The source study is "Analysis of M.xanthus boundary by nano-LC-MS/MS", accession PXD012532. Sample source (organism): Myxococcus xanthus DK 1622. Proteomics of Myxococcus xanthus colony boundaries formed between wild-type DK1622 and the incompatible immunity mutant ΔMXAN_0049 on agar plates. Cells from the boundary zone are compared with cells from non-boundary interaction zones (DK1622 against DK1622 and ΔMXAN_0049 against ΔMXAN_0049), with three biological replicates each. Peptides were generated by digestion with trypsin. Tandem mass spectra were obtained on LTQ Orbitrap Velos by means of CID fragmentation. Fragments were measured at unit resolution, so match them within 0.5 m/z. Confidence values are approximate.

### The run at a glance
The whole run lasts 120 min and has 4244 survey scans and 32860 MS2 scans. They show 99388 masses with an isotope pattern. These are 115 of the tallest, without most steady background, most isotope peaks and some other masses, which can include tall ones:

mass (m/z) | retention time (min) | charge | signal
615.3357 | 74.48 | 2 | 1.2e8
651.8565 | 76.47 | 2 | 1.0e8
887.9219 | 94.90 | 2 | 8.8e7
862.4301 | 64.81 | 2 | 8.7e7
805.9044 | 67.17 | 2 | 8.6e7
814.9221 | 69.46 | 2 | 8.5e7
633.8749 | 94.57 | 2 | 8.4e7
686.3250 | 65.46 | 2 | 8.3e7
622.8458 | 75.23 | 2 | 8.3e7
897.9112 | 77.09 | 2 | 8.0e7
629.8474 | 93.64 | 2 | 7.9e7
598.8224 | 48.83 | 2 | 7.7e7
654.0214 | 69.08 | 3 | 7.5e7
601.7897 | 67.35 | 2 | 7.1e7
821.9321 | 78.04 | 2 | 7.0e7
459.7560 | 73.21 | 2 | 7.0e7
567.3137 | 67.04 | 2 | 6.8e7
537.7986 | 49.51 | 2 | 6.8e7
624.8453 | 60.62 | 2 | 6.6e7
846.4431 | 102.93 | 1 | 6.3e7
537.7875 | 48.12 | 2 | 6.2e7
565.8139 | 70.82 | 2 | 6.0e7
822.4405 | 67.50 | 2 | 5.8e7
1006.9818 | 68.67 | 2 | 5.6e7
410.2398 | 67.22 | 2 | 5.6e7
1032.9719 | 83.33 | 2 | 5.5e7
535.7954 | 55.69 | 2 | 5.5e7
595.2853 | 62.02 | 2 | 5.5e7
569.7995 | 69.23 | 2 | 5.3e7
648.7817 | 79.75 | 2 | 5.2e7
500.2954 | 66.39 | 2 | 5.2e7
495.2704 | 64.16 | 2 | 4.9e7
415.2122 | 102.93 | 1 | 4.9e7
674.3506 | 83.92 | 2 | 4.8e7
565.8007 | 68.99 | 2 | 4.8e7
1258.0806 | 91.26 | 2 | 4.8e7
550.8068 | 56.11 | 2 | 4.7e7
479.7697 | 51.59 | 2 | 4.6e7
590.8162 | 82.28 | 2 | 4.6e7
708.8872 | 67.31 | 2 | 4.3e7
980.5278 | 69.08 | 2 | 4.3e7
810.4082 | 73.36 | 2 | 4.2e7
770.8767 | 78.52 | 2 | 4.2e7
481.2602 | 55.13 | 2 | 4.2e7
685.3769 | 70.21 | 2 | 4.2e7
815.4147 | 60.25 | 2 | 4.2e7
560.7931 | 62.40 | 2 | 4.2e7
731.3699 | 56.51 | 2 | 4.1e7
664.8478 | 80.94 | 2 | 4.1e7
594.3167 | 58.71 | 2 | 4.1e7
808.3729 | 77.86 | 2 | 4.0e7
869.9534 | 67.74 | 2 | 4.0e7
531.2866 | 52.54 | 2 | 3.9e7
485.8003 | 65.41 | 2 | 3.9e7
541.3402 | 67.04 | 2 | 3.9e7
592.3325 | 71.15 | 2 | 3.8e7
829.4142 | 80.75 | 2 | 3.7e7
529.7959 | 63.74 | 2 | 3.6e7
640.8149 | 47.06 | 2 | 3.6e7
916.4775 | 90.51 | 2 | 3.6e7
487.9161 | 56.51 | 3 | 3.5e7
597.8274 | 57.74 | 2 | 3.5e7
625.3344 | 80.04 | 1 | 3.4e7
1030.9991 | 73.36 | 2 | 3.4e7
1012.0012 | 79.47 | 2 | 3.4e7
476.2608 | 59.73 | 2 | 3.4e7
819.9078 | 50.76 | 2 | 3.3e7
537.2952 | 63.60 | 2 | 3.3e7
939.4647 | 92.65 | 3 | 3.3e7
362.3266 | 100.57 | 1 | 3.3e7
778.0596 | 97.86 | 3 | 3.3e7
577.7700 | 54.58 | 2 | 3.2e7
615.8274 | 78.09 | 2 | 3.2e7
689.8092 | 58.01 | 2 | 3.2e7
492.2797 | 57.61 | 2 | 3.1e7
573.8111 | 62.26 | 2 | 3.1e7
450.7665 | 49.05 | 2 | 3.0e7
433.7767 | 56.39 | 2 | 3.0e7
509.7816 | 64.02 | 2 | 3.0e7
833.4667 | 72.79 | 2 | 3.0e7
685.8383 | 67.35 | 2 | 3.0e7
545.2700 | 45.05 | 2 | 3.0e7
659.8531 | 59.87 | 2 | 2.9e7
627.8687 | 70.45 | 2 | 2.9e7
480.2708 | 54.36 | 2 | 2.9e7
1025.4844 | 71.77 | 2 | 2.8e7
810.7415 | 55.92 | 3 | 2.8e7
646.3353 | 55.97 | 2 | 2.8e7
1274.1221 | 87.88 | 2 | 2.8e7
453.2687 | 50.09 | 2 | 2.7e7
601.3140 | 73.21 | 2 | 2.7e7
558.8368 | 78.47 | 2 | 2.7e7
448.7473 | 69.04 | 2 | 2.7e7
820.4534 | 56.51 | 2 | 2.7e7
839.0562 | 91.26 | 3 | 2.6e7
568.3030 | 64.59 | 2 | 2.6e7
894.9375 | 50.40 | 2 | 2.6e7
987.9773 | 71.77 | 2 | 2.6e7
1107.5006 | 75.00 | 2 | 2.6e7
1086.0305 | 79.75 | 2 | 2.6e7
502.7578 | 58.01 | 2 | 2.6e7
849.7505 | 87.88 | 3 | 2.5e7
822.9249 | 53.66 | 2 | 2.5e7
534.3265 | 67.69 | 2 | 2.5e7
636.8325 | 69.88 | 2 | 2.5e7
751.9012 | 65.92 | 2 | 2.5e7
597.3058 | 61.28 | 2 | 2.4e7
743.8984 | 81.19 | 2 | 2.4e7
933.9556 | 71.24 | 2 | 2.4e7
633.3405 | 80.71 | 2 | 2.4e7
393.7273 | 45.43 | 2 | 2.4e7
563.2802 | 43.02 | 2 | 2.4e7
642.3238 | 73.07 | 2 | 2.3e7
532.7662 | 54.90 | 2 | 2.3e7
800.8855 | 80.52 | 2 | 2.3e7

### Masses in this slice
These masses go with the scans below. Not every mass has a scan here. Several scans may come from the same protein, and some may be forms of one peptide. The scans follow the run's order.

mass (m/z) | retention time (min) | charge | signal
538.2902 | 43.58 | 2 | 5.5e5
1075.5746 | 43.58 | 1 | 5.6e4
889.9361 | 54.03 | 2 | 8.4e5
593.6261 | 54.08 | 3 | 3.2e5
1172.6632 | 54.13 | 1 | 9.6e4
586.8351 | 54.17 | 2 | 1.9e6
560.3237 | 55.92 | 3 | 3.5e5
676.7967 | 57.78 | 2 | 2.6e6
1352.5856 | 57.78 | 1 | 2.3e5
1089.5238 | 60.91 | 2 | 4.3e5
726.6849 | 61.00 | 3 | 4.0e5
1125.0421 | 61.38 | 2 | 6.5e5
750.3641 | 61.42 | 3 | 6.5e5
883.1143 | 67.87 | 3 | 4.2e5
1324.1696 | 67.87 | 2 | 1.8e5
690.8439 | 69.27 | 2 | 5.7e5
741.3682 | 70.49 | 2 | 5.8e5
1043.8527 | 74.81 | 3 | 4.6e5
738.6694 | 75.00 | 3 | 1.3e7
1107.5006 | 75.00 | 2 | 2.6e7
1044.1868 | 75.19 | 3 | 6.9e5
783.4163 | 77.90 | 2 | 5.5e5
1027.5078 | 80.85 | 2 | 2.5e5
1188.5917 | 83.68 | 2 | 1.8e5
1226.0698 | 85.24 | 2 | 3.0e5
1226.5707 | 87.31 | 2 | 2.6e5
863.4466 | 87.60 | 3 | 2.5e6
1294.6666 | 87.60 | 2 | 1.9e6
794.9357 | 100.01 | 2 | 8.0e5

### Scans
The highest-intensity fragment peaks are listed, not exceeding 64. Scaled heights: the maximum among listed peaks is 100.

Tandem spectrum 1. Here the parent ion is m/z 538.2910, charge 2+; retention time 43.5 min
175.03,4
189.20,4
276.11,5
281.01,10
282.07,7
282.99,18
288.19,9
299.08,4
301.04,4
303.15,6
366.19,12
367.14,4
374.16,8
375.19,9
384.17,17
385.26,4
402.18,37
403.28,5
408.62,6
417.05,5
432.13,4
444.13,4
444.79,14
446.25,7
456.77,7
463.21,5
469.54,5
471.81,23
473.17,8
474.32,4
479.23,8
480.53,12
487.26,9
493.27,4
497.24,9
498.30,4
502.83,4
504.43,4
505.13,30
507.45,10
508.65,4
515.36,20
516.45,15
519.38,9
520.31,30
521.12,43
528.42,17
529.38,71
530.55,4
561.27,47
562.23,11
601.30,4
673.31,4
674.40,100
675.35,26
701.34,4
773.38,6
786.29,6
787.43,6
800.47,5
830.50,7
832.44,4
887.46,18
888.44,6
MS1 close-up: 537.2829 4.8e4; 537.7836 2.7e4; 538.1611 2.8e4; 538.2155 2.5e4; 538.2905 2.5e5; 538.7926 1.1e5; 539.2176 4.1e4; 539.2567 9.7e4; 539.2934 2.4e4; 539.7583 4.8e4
Proposed peptides:
* STGGVIN[Deamidated]AVTR | 99%
Ions assigned: {"175.03": "y1", "189.20": "b2", "276.11": "y2", "303.15": "b4", "374.16": "a5", "375.19": "y3", "384.17": "b5-H2O", "385.26": "b5-H2O+i", "402.18": "b5", "403.28": "b5+i", "446.25": "y4", "487.26": "a6", "497.24": "b6-H2O", "498.30": "b6-H2O+i", "515.36": "b6", "529.38": "prec-H2O(2+)", "561.27": "y5", "562.23": "y5+i", "673.31": "a8", "674.40": "y6", "675.35": "y6+i", "701.34": "b8", "773.38": "y7", "800.47": "b9", "830.50": "y8", "887.46": "y9", "888.44": "y9+i"}

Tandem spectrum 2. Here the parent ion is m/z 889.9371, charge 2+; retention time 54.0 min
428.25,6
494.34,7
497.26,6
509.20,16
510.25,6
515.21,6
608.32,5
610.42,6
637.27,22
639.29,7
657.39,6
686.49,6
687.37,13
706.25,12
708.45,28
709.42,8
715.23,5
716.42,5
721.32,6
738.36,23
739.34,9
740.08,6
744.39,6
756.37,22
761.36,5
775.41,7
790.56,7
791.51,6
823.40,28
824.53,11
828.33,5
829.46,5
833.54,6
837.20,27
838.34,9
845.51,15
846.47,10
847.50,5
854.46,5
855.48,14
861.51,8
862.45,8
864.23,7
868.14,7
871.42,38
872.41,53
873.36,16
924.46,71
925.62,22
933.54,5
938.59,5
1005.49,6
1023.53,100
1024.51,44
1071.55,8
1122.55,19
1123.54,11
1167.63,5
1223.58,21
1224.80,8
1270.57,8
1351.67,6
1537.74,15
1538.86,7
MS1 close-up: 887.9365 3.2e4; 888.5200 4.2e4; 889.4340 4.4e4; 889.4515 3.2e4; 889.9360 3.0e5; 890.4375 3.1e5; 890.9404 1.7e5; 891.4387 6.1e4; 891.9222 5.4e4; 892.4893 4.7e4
Proposed peptides:
* LQGEQTVVTDAQGNYR | 99%
Ions assigned: {"428.25": "b4", "509.20": "y4", "510.25": "y4+i", "637.27": "y5", "639.29": "b6-H2O", "657.39": "b6", "708.45": "y6", "709.42": "y6+i", "738.36": "b7-H2O", "756.37": "b7", "823.40": "y7", "824.53": "y7+i", "833.54": "y15(2+)", "855.48": "b8", "924.46": "y8", "925.62": "y8+i", "938.59": "b9-H2O", "1005.49": "y9-H2O", "1023.53": "y9", "1024.51": "y9+i", "1071.55": "b10", "1122.55": "y10", "1123.54": "y10+i", "1223.58": "y11", "1270.57": "b12", "1351.67": "y12", "1537.74": "y14", "1538.86": "y14+i"}

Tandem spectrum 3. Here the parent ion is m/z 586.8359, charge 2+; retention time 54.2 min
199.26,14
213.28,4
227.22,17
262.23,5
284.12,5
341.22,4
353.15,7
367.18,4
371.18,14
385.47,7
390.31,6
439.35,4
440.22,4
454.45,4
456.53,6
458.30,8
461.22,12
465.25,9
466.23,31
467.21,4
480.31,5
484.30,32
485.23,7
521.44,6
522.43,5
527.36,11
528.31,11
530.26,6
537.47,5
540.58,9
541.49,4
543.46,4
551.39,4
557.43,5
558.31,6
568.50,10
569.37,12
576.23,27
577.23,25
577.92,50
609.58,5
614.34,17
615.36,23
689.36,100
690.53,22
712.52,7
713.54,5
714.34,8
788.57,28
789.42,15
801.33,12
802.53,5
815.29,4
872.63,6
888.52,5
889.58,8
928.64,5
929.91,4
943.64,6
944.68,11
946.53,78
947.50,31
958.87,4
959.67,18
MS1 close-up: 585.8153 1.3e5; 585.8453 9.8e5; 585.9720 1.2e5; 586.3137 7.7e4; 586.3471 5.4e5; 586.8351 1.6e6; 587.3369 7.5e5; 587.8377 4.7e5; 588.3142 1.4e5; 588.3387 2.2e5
Proposed peptides:
* IIGTVIDAQSR | 99%
Ions assigned: {"199.26": "a2", "227.22": "b2", "262.23": "y2", "284.12": "b3", "367.18": "b4-H2O", "390.31": "y3", "461.22": "y4", "466.23": "b5-H2O", "467.21": "b5-H2O+i", "484.30": "b5", "485.23": "b5+i", "530.26": "y10(2+)", "558.31": "y5-H2O", "569.37": "a6", "576.23": "y5", "577.92": "prec-H2O(2+)", "689.36": "y6", "690.53": "y6+i", "712.52": "b7", "788.57": "y7", "789.42": "y7+i", "889.58": "y8", "946.53": "y9", "947.50": "y9+i"}

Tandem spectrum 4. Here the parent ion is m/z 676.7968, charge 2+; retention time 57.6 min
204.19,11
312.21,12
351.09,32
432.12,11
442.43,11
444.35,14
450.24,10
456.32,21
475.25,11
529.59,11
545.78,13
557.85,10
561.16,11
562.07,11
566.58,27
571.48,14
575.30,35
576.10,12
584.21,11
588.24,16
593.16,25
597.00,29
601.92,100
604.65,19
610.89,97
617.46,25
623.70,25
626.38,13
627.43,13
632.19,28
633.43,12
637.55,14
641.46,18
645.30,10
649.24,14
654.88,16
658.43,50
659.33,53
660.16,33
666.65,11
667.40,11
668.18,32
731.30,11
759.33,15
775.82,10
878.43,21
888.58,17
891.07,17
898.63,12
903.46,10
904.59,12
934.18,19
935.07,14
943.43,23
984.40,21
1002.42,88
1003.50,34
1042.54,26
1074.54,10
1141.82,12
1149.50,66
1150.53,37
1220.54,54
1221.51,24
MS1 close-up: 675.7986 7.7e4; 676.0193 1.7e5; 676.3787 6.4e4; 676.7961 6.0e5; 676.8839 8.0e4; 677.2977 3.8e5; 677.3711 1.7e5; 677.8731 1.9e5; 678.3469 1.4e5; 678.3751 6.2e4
Proposed peptides:
* SGSNEFHGSVFAN | 99%
Ions assigned: {"204.19": "y2 or a3", "351.09": "y3", "450.24": "y4", "475.25": "b5", "575.30": "b11(2+)", "610.89": "b12(2+)", "668.18": "prec-H2O(2+)", "731.30": "y7", "759.33": "b7", "878.43": "y8", "903.46": "b9", "984.40": "b10-H2O", "1002.42": "b10", "1003.50": "b10+i", "1149.50": "b11", "1150.53": "b11+i", "1220.54": "b12", "1221.51": "b12+i"}

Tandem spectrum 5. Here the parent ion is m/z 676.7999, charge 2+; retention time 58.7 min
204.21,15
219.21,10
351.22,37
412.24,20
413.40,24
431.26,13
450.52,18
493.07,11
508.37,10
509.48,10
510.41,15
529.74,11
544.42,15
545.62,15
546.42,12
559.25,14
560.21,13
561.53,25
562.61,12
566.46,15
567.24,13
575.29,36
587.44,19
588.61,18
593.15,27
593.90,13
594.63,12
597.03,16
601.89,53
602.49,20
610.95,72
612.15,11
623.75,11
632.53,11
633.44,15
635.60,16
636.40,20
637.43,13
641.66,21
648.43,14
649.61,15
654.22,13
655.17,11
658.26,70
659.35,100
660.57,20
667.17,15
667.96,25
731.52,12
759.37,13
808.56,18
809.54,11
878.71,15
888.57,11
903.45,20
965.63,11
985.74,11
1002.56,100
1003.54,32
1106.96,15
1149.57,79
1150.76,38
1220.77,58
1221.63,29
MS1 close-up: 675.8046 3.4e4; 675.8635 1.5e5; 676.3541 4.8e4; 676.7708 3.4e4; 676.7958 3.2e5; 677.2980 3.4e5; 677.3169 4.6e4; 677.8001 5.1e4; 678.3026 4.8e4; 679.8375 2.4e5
Same precursor as scan 4. Recurring here: that scan's b9, b10, b11, b11(2+), b12, b12(2+), y3 and y7.
Proposed peptides:
* SGSNEFHGSVFAN | 99%
Ions assigned: {"204.21": "y2 or a3", "351.22": "y3", "561.53": "y10(2+)", "575.29": "b11(2+)", "610.95": "b12(2+)", "633.44": "y12(2+)", "667.96": "prec-H2O(2+)", "731.52": "y7", "759.37": "b7", "903.45": "b9", "1002.56": "b10", "1003.54": "b10+i", "1149.57": "b11", "1150.76": "b11+i", "1220.77": "b12", "1221.63": "b12+i"}

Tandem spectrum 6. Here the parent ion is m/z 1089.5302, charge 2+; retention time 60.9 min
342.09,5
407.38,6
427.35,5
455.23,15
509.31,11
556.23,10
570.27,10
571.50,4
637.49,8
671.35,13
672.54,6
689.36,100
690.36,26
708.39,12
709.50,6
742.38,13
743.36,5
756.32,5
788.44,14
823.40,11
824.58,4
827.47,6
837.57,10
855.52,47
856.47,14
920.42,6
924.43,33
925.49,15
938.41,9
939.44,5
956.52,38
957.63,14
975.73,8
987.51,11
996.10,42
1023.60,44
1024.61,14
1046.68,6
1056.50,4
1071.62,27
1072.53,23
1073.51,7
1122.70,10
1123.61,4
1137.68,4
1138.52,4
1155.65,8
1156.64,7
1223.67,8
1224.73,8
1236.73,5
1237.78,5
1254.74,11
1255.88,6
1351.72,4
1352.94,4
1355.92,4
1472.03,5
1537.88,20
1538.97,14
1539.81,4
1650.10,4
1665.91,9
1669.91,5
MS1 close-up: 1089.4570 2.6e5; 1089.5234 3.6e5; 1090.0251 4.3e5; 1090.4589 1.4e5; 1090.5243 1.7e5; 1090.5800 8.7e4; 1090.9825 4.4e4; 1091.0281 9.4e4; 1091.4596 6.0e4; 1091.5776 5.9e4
Compared with scan 2, the neutral mass is about 399.19 Da heavier. The peaks in common include scan 2's y6, y7, y8, y9, y10, y11, y12 and y14. Moved by the same mass: that scan's b4 to 827.47 (b8 here), b6 to 1056.50 (b10 here), b7 to 1155.65 (b11 here), b8 to 1254.74 (b12 here), b12 to 1669.91 (b16 here).
Proposed peptides:
* TSPNLQGEQTVVTDAQGNYR | 99%
Ions assigned: {"509.31": "y4", "637.49": "y5", "708.39": "y6", "709.50": "y6+i", "823.40": "y7", "824.58": "y7+i", "827.47": "b8", "924.43": "y8", "925.49": "y8+i", "938.41": "b9-NH3", "939.44": "b9-NH3+i", "1023.60": "y9", "1024.61": "y9+i", "1056.50": "b10", "1122.70": "y10", "1123.61": "y10+i", "1137.68": "b11-H2O", "1155.65": "b11", "1156.64": "b11+i", "1223.67": "y11", "1224.73": "y11+i", "1236.73": "b12-H2O", "1237.78": "b12-NH3", "1254.74": "b12", "1255.88": "b12+i", "1351.72": "y12", "1355.92": "b13", "1537.88": "y14", "1538.97": "y14+i", "1665.91": "y15", "1669.91": "b16"}

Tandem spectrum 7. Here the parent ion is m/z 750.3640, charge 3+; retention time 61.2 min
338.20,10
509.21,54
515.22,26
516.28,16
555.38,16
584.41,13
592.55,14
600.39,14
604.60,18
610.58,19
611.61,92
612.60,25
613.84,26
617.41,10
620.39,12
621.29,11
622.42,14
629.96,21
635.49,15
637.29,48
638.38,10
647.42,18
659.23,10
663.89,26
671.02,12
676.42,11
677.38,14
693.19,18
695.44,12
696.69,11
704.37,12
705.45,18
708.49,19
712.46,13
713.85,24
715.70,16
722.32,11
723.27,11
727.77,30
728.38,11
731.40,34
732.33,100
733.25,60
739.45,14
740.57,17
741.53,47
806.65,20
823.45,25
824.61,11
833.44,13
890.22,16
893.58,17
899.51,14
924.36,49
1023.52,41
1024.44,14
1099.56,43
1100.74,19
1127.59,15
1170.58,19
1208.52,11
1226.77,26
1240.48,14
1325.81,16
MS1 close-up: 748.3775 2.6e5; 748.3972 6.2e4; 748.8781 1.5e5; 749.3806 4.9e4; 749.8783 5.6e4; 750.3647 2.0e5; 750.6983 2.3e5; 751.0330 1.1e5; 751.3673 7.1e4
Relative to scan 6, this peptide measures about 71.02 Da heavier. Recurring here: that scan's y4, y5, y6, y7, y8 and y9. Moved by the same mass: that scan's b10 to 1127.59 (b11 here), b11 to 1226.77 (b12 here), b12 to 1325.81 (b13 here).
Proposed peptides:
* ATSPNLQGEQTVVTDAQGNYR | 99%
Ions assigned: {"338.20": "y2", "509.21": "y4", "555.38": "b11-H2O(2+)", "584.41": "b6", "613.84": "b12(2+)", "620.39": "y5-NH3", "637.29": "y5", "638.38": "y5+i", "676.42": "y12(2+)", "695.44": "b7-NH3", "708.49": "y6", "712.46": "b7", "713.85": "b14(2+)", "823.45": "y7", "824.61": "y7+i", "833.44": "y15(2+)", "890.22": "y16(2+)", "899.51": "b18(2+)", "924.36": "y8", "1023.52": "y9", "1024.44": "y9+i", "1127.59": "b11", "1226.77": "b12", "1325.81": "b13"}

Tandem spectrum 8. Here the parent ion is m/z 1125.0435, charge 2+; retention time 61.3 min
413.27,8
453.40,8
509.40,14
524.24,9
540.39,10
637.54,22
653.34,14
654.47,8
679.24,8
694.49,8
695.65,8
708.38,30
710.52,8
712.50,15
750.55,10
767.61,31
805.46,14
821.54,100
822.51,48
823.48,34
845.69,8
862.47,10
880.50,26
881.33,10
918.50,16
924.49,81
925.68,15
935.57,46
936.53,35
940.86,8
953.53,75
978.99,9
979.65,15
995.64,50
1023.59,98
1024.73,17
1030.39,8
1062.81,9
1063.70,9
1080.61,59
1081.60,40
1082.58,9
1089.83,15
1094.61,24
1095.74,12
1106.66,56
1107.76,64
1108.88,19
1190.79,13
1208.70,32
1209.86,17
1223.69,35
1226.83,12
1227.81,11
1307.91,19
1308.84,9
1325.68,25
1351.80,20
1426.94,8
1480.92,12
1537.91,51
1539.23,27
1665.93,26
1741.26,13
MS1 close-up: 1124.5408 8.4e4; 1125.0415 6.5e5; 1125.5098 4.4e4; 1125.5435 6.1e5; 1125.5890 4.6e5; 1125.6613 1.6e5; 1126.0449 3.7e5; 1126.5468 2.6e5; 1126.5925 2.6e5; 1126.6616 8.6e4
The same neutral mass as scan 7, in a different charge state and at about the same time. Recurring here: scan 7's b7, b12, b13, y4, y5, y6, y8 and y9.
Proposed peptides:
* ATSPNLQGEQTVVTDAQGNYR | 99%
Ions assigned: {"453.40": "b5-H2O", "509.40": "y4", "637.54": "y5", "694.49": "b7-H2O", "708.38": "y6", "712.50": "b7", "805.46": "y7-H2O", "880.50": "b9-H2O", "881.33": "b9-H2O+i", "924.49": "y8", "925.68": "y8+i", "995.64": "y18(2+)", "1023.59": "y9", "1024.73": "y9+i", "1089.83": "y20(2+)", "1208.70": "b12-H2O", "1209.86": "b12-H2O+i", "1223.69": "y11", "1226.83": "b12", "1227.81": "b12+i", "1325.68": "b13", "1351.80": "y12", "1426.94": "b14", "1480.92": "y13", "1537.91": "y14", "1665.93": "y15"}

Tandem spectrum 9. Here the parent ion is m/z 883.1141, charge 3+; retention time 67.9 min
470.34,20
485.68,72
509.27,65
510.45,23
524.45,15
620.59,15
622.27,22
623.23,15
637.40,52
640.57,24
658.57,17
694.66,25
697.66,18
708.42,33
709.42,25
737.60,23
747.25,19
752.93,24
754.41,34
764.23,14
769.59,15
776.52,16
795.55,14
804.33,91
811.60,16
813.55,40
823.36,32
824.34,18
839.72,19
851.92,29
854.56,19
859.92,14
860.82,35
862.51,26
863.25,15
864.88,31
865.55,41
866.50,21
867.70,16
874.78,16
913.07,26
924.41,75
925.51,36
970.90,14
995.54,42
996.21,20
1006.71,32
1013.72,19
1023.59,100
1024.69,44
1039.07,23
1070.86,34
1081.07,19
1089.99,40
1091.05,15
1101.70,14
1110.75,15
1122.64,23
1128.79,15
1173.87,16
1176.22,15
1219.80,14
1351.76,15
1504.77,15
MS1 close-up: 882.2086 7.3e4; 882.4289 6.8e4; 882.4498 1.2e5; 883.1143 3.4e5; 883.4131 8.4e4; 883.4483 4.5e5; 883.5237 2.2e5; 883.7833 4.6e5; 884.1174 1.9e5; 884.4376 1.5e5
Relative to scan 8, the neutral mass is about 398.25 Da heavier. Shared peaks include that scan's y4, y5, y6, y8, y9, y12 and y18(2+). Shifted by that mass: scan 8's b7 to 1110.75 (b11 here).
Proposed peptides:
* VVVTATSPNLQGEQTVVTDAQGNYR | 99%
Ions assigned: {"470.34": "b5", "509.27": "y4", "510.45": "y4+i", "637.40": "y5", "658.57": "b7", "708.42": "y6", "754.41": "b15-H2O(2+)", "769.59": "y14(2+)", "823.36": "y7", "824.34": "y7+i", "862.51": "b17(2+)", "913.07": "b18(2+)", "924.41": "y8", "925.51": "y8+i", "970.90": "b19(2+)", "995.54": "y18(2+)", "1023.59": "y9", "1024.69": "y9+i", "1039.07": "y19(2+)", "1089.99": "y20(2+) or b22-H2O(2+)", "1110.75": "b11", "1122.64": "y10", "1351.76": "y12"}

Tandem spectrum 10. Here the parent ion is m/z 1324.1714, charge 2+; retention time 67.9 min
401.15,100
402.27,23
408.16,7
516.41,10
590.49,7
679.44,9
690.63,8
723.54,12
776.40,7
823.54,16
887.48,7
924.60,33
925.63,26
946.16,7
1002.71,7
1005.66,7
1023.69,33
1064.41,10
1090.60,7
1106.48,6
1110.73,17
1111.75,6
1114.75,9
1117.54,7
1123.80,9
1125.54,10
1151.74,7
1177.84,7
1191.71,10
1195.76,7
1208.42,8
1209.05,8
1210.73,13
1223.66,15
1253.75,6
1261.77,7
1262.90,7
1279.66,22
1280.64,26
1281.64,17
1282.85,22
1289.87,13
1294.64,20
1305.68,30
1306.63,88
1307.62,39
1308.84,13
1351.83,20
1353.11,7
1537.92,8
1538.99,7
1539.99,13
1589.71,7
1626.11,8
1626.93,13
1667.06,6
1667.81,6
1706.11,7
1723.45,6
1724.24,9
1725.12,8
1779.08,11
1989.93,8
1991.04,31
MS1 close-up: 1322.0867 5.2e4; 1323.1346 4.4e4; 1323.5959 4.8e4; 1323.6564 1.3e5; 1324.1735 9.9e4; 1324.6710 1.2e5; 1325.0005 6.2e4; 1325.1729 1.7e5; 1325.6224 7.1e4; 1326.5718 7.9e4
The same neutral mass as scan 9, in a different charge state and at about the same time. Recurring here: scan 9's b11, y7, y8, y9 and y12.
Proposed peptides:
* VVVTATSPNLQGEQTVVTDAQGNYR | 90%
Ions assigned: {"823.54": "y7", "924.60": "y8", "1005.66": "y9-H2O", "1023.69": "y9", "1110.73": "b11", "1111.75": "b11+i", "1223.66": "y11", "1351.83": "y12", "1537.92": "y14", "1538.99": "y14+i", "1706.11": "b17-H2O", "1724.24": "b17", "1725.12": "b17+i", "1779.08": "y16"}

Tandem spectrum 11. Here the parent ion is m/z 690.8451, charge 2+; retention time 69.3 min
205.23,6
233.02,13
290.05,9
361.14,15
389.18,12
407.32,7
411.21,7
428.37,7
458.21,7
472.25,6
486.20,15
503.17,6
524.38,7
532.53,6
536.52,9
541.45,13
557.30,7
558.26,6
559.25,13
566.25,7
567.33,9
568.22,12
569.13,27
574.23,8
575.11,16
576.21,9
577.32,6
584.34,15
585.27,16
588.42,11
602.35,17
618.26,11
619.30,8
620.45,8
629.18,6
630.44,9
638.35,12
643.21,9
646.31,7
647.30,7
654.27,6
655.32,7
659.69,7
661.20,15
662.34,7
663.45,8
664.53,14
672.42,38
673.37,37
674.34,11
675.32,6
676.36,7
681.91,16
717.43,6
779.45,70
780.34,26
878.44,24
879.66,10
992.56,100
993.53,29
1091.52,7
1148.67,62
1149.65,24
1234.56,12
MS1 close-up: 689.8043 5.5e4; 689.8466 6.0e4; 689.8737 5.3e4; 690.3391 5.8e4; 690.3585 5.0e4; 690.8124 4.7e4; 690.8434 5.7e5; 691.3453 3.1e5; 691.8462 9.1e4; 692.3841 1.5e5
Proposed peptides:
* TMGVNVDQEFIK | 99%
Ions assigned: {"205.23": "a2", "233.02": "b2", "290.05": "b3", "361.14": "a4", "389.18": "b4", "407.32": "y3", "486.20": "b5-NH3", "503.17": "b5", "575.11": "y10(2+)", "584.34": "b6-H2O", "585.27": "b6-NH3", "602.35": "b6", "646.31": "y5-H2O", "664.53": "y5", "681.91": "prec-H2O(2+)", "717.43": "b7", "779.45": "y6", "780.34": "y6+i", "878.44": "y7", "992.56": "y8", "993.53": "y8+i", "1091.52": "y9", "1148.67": "y10", "1149.65": "y10+i", "1234.56": "b11"}

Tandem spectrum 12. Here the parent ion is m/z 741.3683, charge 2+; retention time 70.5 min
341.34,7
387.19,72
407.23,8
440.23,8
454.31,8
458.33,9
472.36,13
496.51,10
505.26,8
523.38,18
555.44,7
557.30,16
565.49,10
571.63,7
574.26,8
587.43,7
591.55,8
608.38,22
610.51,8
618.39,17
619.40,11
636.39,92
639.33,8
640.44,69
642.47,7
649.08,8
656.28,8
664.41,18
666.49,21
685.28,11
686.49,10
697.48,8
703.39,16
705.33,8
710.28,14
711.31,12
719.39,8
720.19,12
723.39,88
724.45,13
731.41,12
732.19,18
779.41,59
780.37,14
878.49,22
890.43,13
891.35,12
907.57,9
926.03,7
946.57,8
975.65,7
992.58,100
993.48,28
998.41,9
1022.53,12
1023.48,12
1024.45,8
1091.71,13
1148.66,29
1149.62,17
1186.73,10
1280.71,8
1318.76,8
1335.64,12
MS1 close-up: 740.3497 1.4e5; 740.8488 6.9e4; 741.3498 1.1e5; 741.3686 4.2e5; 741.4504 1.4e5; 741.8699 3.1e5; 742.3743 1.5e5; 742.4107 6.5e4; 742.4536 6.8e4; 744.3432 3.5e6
Against scan 11, the neutral mass is about 101.05 Da heavier. Recurring here: scan 11's y3, y5, y6, y7, y8, y9 and y10. Shifted by that mass: scan 11's b6 to 703.39 (b7 here), b11 to 1335.64 (b12 here).
Proposed peptides:
* TTMGVNVDQEFIK | 99%
Ions assigned: {"407.23": "y3", "587.43": "b6-NH3", "640.44": "y11(2+)", "664.41": "y5", "685.28": "b7-H2O", "703.39": "b7", "779.41": "y6", "780.37": "y6+i", "878.49": "y7", "946.57": "b9", "975.65": "y8-NH3", "992.58": "y8", "993.48": "y8+i", "1091.71": "y9", "1148.66": "y10", "1149.62": "y10+i", "1318.76": "b12-NH3", "1335.64": "b12"}

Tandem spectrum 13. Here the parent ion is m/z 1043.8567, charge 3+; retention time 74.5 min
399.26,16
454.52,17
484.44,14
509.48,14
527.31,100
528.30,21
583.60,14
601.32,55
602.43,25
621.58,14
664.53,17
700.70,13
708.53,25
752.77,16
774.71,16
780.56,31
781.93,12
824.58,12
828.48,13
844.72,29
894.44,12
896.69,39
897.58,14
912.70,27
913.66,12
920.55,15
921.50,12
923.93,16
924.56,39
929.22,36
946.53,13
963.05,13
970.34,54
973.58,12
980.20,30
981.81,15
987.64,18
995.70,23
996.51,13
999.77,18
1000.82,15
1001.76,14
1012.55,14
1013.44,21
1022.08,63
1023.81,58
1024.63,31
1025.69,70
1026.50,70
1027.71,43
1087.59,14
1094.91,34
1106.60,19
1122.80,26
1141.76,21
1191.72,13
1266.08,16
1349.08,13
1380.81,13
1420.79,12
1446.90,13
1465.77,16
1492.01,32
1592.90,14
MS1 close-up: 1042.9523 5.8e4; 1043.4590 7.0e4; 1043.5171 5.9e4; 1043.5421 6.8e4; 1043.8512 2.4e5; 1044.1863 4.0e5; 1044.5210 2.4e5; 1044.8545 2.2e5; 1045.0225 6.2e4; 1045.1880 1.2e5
Relative to scan 10, the neutral mass is about 482.22 Da heavier. The peaks in common include that scan's y8 and y9. Shifted by that mass: that scan's b11 to 1592.90 (b16 here).
Proposed peptides:
* QPAADVVVTATSPNLQGEQTVVTDAQGNYR | 90%
Ions assigned: {"509.48": "y4", "664.53": "b7-NH3", "708.53": "y6", "780.56": "b8", "824.58": "y15-H2O(2+)", "924.56": "y8", "995.70": "y18(2+) or b20-H2O(2+)", "1023.81": "y9", "1024.63": "y9+i", "1025.69": "a11", "1094.91": "b22-H2O(2+)", "1122.80": "y10", "1446.90": "b15-H2O", "1592.90": "b16"}

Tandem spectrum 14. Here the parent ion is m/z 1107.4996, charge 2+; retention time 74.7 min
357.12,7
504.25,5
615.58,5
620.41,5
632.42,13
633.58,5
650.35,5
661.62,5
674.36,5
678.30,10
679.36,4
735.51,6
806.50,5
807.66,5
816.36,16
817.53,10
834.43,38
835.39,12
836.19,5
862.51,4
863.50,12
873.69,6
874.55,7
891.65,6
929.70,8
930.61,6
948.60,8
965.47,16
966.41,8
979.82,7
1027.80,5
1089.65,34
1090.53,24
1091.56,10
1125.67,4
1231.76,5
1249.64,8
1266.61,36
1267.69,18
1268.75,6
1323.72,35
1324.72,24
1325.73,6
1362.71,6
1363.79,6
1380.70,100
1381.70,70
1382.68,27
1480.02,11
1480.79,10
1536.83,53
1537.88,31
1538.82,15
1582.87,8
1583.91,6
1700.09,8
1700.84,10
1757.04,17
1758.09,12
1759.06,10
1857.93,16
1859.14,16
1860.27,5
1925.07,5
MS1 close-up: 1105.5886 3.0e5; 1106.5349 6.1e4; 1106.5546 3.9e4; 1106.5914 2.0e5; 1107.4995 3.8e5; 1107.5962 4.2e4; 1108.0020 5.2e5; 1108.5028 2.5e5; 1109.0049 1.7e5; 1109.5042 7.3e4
Proposed peptides:
* C[Carbamidomethyl]PVTGYGVGGPGFMSDQTLDR | 99%
Ions assigned: {"357.12": "b3", "504.25": "y4", "632.42": "y5", "633.58": "y5+i", "650.35": "a6", "678.30": "b6", "679.36": "b6+i", "735.51": "b7", "806.50": "a8", "816.36": "b8-H2O", "817.53": "b8-H2O+i", "834.43": "y7 or b8", "863.50": "a9", "874.55": "b9-NH3", "891.65": "b9", "929.70": "y18(2+)", "948.60": "b10", "965.47": "y8", "966.41": "y8+i", "1027.80": "y20(2+)", "1231.76": "b13-H2O", "1249.64": "b13", "1266.61": "y11", "1267.69": "y11+i", "1323.72": "y12", "1324.72": "y12+i", "1380.70": "y13", "1381.70": "y13+i", "1536.83": "y15", "1537.88": "y15+i", "1582.87": "b16", "1583.91": "b16+i", "1757.04": "y17", "1758.09": "y17+i", "1857.93": "y18", "1925.07": "b19"}

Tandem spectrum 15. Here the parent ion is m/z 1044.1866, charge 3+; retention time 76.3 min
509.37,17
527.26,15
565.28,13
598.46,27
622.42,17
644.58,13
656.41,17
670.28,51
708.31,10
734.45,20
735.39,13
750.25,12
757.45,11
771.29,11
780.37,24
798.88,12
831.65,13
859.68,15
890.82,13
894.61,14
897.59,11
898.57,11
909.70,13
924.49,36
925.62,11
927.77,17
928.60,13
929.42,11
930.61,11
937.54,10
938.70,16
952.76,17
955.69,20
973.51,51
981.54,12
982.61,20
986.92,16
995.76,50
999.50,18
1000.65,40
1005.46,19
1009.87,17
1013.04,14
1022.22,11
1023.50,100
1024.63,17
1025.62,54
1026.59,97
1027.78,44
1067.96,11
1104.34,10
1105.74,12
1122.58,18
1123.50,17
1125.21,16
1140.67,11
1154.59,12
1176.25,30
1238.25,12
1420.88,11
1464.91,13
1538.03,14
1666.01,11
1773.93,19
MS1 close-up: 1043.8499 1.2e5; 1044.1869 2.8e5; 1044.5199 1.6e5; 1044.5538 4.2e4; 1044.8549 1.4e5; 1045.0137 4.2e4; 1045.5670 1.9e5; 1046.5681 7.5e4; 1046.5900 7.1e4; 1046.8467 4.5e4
Proposed peptides:
* QPAADVVVTATSPNLQGEQTVVTDAQGNYR at M+1 | 65%
* QPAADVVVTATSPNLQ[Deamidated]GEQTVVTDAQGNYR | 10%
* QPAADVVVTATSPN[Deamidated]LQGEQTVVTDAQGNYR | 10%
* QPAADVVVTATSPNLQGEQ[Deamidated]TVVTDAQGNYR | 5%
Ions assigned (first sequence): {"509.37": "y4", "565.28": "b6-NH3", "708.31": "y6", "780.37": "b8", "924.49": "y8", "925.62": "y8+i", "995.76": "y18(2+)", "1005.46": "y9-H2O", "1023.50": "y9", "1024.63": "y9+i", "1025.62": "a11", "1122.58": "y10", "1125.21": "y21(2+)", "1140.67": "b12", "1154.59": "b23(2+)", "1238.25": "b25-H2O(2+)", "1464.91": "b15", "1666.01": "y15"}

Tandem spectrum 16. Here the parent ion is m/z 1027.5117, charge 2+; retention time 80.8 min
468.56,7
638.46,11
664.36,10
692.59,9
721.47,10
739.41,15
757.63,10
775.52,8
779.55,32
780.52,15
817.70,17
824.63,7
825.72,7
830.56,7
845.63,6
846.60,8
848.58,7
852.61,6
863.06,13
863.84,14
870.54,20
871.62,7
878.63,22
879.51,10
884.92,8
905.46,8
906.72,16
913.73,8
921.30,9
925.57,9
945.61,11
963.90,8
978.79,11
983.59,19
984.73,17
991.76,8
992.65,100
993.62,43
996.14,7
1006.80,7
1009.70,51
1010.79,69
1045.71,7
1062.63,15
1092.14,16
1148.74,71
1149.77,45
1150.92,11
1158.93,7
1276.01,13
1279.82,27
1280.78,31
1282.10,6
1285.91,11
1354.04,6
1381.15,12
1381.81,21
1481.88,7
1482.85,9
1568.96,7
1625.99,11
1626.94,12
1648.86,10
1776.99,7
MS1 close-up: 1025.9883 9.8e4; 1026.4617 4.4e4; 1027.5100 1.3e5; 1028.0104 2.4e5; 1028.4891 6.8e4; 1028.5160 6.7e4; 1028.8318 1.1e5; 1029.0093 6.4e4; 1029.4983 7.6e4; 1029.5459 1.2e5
Relative to scan 12, the neutral mass is about 572.29 Da heavier. The peaks in common include that scan's y6, y7, y8 and y10.
Proposed peptides:
* TIDVGSTTMGVNVDQEFIK | 99%
Ions assigned: {"468.56": "b5-H2O", "757.63": "b8-H2O", "775.52": "b8", "779.55": "y6", "780.52": "y6+i", "863.06": "y16(2+)", "878.63": "y7", "879.51": "y7+i", "906.72": "b9", "945.61": "b10-H2O", "992.65": "y8", "993.62": "y8+i", "1045.71": "b11-NH3", "1062.63": "b11", "1148.74": "y10", "1149.77": "y10+i", "1279.82": "y11", "1481.88": "y13", "1568.96": "y14", "1625.99": "y15", "1626.94": "y15+i", "1776.99": "b17-H2O"}

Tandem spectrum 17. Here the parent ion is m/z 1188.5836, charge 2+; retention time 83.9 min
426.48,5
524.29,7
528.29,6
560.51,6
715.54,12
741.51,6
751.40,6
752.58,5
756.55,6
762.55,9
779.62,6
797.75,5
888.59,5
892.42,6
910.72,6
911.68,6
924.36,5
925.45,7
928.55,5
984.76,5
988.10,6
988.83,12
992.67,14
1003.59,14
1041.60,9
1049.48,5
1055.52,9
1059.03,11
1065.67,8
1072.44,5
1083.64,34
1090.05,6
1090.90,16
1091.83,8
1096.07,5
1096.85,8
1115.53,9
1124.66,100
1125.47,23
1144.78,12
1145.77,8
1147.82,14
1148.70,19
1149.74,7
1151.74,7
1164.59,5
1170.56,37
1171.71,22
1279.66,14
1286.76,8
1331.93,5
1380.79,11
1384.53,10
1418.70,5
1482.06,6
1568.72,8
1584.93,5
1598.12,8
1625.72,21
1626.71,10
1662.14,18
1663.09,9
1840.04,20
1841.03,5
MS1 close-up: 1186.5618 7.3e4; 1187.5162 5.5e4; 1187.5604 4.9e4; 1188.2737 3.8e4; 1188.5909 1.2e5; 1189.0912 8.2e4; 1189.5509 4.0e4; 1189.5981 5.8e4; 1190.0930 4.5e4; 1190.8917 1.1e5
Relative to scan 16, the neutral mass is about 322.14 Da heavier. Shared peaks include that scan's y6, y8, y10, y11, y14 and y15. Shifted by that mass: scan 16's b11 to 1384.53 (b15 here).
Proposed peptides:
* GAPPTIDVGSTTMGVNVDQEFIK | 99%
Ions assigned: {"741.51": "y13(2+)", "751.40": "b8", "762.55": "y6-NH3", "779.62": "y6", "992.67": "y8", "1124.66": "y21(2+)", "1148.70": "y10", "1149.74": "y10+i", "1279.66": "y11", "1380.79": "y12", "1384.53": "b15", "1568.72": "y14", "1598.12": "b17", "1625.72": "y15", "1626.71": "y15+i", "1840.04": "y17"}

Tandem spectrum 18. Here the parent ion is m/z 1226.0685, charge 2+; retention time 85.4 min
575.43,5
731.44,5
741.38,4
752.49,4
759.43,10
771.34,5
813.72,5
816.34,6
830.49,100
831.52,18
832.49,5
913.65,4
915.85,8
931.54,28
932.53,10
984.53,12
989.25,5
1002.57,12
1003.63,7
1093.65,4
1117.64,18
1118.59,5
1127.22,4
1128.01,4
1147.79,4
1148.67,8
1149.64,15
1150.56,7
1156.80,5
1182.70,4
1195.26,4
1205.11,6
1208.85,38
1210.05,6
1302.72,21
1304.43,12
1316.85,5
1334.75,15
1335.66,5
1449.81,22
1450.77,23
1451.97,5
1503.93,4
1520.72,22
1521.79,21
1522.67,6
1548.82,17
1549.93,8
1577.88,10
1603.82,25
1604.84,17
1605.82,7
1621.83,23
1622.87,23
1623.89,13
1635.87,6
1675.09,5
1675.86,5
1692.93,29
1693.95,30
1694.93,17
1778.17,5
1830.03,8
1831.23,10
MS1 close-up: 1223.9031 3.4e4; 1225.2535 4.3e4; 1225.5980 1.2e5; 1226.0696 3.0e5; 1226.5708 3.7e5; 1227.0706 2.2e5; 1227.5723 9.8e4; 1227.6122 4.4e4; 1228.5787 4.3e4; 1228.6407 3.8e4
Compared with scan 5, the neutral mass is about 1098.54 Da heavier. The peaks in common include that scan's b7, b10 and b11. Moved by the same mass, divided by the ion's charge: scan 5's y3 to 1449.81 (y13 here), y7 to 1830.03 (y17 here), y12(2+) to 1182.70 (y22(2+) here).
Proposed peptides:
* SGSNEFHGSVFANWTPGTLEGTR | 99%
Ions assigned: {"575.43": "y5", "731.44": "a7", "741.38": "b7-H2O", "759.43": "b7", "816.34": "b8", "830.49": "y8", "831.52": "y8+i", "913.65": "y9-H2O", "915.85": "y17(2+)", "931.54": "y9", "932.53": "y9+i", "984.53": "b10-H2O", "989.25": "y18(2+)", "1002.57": "b10", "1003.63": "b10+i", "1117.64": "y10", "1118.59": "y10+i", "1149.64": "b11", "1150.56": "b11+i", "1182.70": "y22(2+)", "1302.72": "y12", "1334.75": "b13", "1335.66": "b13+i", "1449.81": "y13", "1450.77": "y13+i", "1520.72": "b14", "1521.79": "b14+i", "1548.82": "y14", "1549.93": "y14+i", "1603.82": "b15-H2O", "1604.84": "b15-H2O+i", "1621.83": "b15", "1622.87": "b15+i", "1635.87": "y15", "1692.93": "y16", "1693.95": "y16+i", "1830.03": "y17", "1831.23": "y17+i"}

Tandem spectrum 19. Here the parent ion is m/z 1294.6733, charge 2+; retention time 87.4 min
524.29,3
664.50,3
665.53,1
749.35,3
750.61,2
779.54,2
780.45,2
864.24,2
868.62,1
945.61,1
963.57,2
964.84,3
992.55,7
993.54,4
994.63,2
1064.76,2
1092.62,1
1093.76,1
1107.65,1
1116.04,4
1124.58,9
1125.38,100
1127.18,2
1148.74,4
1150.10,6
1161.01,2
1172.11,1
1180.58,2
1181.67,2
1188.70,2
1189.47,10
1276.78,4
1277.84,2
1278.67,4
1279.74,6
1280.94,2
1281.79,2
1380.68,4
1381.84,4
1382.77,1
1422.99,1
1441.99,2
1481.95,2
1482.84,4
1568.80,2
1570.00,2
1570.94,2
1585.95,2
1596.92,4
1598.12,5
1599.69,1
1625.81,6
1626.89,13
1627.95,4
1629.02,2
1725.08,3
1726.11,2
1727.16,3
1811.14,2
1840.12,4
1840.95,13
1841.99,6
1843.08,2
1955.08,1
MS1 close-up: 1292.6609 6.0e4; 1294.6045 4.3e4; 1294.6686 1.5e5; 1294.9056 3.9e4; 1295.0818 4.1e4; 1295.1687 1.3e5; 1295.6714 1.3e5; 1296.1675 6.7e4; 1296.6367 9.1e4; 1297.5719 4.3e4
Against scan 17, this peptide measures about 212.18 Da heavier. Recurring here: that scan's y8, y10, y11, y12, y15, y17 and y21(2+). Shifted by that mass: scan 17's b8 to 963.57 (b10 here), b15 to 1596.92 (b17 here).
Proposed peptides:
* IVGAPPTIDVGSTTMGVNVDQEFIK | 99%
Ions assigned: {"664.50": "y5", "665.53": "y5+i", "749.35": "b8", "963.57": "b10", "992.55": "y8", "993.54": "y8+i", "1107.65": "b12", "1124.58": "y21(2+)", "1148.74": "y10", "1279.74": "y11", "1280.94": "y11+i", "1380.68": "y12", "1381.84": "y12+i", "1596.92": "b17", "1625.81": "y15", "1725.08": "y16", "1726.11": "y16+i", "1840.12": "y17"}

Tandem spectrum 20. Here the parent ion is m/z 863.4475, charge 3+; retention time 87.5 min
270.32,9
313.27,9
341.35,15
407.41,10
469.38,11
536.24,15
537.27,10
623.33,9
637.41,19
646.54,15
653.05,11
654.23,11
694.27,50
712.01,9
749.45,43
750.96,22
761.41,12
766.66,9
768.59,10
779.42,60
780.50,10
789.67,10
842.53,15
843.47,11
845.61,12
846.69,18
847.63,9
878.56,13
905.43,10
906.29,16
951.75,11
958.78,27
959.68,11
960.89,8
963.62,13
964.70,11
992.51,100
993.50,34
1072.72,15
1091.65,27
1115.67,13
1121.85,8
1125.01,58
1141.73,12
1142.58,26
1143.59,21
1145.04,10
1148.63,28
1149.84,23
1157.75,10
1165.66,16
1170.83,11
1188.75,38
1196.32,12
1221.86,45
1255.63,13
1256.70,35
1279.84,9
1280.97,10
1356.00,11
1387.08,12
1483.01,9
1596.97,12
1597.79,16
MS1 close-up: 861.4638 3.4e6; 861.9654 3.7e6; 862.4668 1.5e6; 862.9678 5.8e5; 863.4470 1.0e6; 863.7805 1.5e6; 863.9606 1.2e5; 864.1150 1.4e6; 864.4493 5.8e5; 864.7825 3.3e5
The same neutral mass as scan 19, at another charge and at about the same time. Recurring here: scan 19's b10, b17, y8, y10 and y21(2+).
Proposed peptides:
* IVGAPPTIDVGSTTMGVNVDQEFIK | 99%
Ions assigned: {"270.32": "b3", "313.27": "a4", "341.35": "b4", "407.41": "y3", "536.24": "y4", "646.54": "b14-H2O(2+)", "712.01": "b15-H2O(2+)", "749.45": "b8 or b16(2+)", "761.41": "y6-H2O", "779.42": "y6", "780.50": "y6+i", "878.56": "y7", "905.43": "b19(2+)", "963.62": "b10", "992.51": "y8", "993.50": "y8+i", "1091.65": "y9 or b22(2+)", "1115.67": "y21-H2O(2+)", "1125.01": "y21(2+)", "1148.63": "y10", "1188.75": "y23(2+)", "1221.86": "b24(2+)", "1596.97": "b17"}

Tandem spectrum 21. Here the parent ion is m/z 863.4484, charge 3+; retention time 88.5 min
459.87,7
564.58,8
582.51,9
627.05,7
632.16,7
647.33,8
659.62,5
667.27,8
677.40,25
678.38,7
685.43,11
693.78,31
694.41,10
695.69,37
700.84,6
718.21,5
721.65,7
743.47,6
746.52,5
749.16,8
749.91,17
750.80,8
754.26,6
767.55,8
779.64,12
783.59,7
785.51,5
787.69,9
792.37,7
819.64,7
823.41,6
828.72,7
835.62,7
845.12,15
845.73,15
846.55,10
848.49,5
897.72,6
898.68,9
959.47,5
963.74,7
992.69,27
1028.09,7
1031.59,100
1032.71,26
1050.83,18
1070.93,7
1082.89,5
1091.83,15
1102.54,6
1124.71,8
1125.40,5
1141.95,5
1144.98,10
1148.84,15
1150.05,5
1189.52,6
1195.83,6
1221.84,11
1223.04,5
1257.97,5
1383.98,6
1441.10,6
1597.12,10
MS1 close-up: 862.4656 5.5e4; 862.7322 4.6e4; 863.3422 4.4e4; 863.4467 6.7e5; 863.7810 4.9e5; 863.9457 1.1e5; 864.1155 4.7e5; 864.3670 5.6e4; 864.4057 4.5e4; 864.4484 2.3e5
The same precursor as scan 20. Recurring here: that scan's b10, b17, b24(2+), y6, y8, y10 and y21(2+).
Proposed peptides:
* IVGAPPTIDVGSTTMGVNVDQEFIK | 75%
Ions assigned: {"779.64": "y6", "963.74": "b10", "992.69": "y8", "1082.89": "b22-H2O(2+)", "1091.83": "y9", "1124.71": "y21(2+)", "1148.84": "y10", "1221.84": "b24(2+)", "1441.10": "b15", "1597.12": "b17"}

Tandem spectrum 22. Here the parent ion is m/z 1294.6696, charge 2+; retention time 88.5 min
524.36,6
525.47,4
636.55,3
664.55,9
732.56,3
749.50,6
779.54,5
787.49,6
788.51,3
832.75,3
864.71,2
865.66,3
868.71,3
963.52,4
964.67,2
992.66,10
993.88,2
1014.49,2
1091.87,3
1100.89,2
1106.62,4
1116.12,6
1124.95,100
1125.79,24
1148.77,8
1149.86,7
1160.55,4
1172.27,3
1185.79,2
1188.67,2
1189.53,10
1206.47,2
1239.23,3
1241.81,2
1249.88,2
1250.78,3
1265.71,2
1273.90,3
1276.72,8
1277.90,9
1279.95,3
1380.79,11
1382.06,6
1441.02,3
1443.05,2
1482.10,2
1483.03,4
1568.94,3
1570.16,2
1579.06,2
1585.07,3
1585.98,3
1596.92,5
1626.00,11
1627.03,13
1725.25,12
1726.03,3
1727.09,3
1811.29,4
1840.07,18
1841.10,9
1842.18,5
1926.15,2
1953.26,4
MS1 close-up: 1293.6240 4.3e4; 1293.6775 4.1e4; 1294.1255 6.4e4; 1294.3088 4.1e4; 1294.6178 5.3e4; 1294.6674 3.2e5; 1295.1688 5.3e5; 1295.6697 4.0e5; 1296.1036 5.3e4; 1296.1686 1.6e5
Same neutral mass as scan 20, in a different charge state. Shared peaks include that scan's b17, y6, y8, y10 and y21(2+).
Proposed peptides:
* IVGAPPTIDVGSTTMGVNVDQEFIK | 99%
Ions assigned: {"636.55": "b7", "664.55": "y5", "779.54": "y6", "864.71": "b9", "992.66": "y8", "1124.95": "y21(2+)", "1148.77": "y10", "1149.86": "y10+i", "1380.79": "y12", "1441.02": "b15", "1579.06": "b17-H2O", "1596.92": "b17", "1626.00": "y15", "1627.03": "y15+i", "1840.07": "y17", "1841.10": "y17+i", "1953.26": "y18"}

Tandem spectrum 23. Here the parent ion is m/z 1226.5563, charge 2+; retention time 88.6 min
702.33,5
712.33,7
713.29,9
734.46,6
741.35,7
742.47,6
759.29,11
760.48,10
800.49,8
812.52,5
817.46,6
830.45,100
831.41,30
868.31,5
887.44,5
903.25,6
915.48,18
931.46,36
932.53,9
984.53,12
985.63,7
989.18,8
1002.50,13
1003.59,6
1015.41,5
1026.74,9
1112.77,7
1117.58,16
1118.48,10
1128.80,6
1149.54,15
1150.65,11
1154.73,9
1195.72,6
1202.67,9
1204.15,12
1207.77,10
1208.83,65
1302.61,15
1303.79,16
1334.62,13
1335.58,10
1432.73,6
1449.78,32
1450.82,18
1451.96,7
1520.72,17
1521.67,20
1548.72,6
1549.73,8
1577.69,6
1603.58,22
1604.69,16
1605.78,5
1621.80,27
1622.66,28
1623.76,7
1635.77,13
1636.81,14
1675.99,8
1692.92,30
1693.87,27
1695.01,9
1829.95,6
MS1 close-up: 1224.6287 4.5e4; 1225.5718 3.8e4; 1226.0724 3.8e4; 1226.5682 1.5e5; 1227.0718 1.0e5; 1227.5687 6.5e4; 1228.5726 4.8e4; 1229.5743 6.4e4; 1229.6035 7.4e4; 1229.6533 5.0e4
Proposed peptides:
* SGSNEFHGSVFANWTPGTLEGTR at M+1 | 55%
* SGSNEFHGSVFAN[Deamidated]WTPGTLEGTR | 15%
* SGSN[Deamidated]EFHGSVFANWTPGTLEGTR | 15%
Ions assigned (first sequence): {"741.35": "b7-H2O", "759.29": "b7", "812.52": "y8-H2O", "830.45": "y8", "831.41": "y8+i", "915.48": "y17(2+)", "931.46": "y9", "932.53": "y9+i", "984.53": "b10-H2O", "985.63": "b10-H2O+i", "989.18": "y18(2+)", "1002.50": "b10", "1003.59": "b10+i", "1117.58": "y10", "1118.48": "y10+i", "1149.54": "b11", "1150.65": "b11+i", "1302.61": "y12", "1334.62": "b13", "1335.58": "b13+i", "1432.73": "y13-NH3", "1449.78": "y13", "1450.82": "y13+i", "1520.72": "b14", "1548.72": "y14", "1621.80": "b15", "1622.66": "b15+i", "1635.77": "y15", "1636.81": "y15+i", "1692.92": "y16", "1693.87": "y16+i", "1829.95": "y17"}

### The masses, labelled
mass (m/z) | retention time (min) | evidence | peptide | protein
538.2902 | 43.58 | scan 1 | STGGVIN[Deamidated]AVTR | oar
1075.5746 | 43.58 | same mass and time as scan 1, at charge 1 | STGGVIN[Deamidated]AVTR | oar
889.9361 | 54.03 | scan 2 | LQGEQTVVTDAQGNYR | oar
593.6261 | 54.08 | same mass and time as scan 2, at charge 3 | LQGEQTVVTDAQGNYR | oar
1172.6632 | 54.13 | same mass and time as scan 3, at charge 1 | IIGTVIDAQSR | oar
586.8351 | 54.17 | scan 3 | IIGTVIDAQSR | oar
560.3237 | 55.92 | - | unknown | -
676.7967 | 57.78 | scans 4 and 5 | SGSNEFHGSVFAN | oar
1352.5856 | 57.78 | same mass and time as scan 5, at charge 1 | SGSNEFHGSVFAN | oar
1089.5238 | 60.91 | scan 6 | TSPNLQGEQTVVTDAQGNYR | oar
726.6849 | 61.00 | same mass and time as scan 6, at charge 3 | TSPNLQGEQTVVTDAQGNYR | oar
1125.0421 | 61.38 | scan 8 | ATSPNLQGEQTVVTDAQGNYR | oar
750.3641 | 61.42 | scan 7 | ATSPNLQGEQTVVTDAQGNYR | oar
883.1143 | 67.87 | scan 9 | VVVTATSPNLQGEQTVVTDAQGNYR | oar
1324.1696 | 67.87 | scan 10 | VVVTATSPNLQGEQTVVTDAQGNYR | oar
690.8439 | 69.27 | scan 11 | TMGVNVDQEFIK | oar
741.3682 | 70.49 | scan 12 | TTMGVNVDQEFIK | oar
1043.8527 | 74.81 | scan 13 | QPAADVVVTATSPNLQGEQTVVTDAQGNYR | oar
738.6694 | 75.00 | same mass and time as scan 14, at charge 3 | C[Carbamidomethyl]PVTGYGVGGPGFMSDQTLDR | a variant or close relative of oar
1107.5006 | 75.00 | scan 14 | C[Carbamidomethyl]PVTGYGVGGPGFMSDQTLDR | a variant or close relative of oar
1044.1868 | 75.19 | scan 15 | QPAADVVVTATSPNLQGEQTVVTDAQGNYR at M+1 (modification uncertain) | oar
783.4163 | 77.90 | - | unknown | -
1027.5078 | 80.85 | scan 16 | TIDVGSTTMGVNVDQEFIK | oar
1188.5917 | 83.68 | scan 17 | GAPPTIDVGSTTMGVNVDQEFIK | oar
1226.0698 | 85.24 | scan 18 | SGSNEFHGSVFANWTPGTLEGTR | oar
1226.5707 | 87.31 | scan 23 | SGSNEFHGSVFANWTPGTLEGTR at M+1 (modification uncertain) | oar
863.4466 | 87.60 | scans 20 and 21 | IVGAPPTIDVGSTTMGVNVDQEFIK | oar
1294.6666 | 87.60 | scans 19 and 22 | IVGAPPTIDVGSTTMGVNVDQEFIK | oar
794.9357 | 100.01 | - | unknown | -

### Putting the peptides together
- Scans 1, 2, 3, 4, 5, 6, 7, 8, 9, 10, 11, 12, 13, 14, 15, 16, 17, 18, 19, 20, 22 and 23: 15 peptides of TonB-dependent transporter Oar (oar, P38370) or of its close relatives. Scan 21 may belong here too.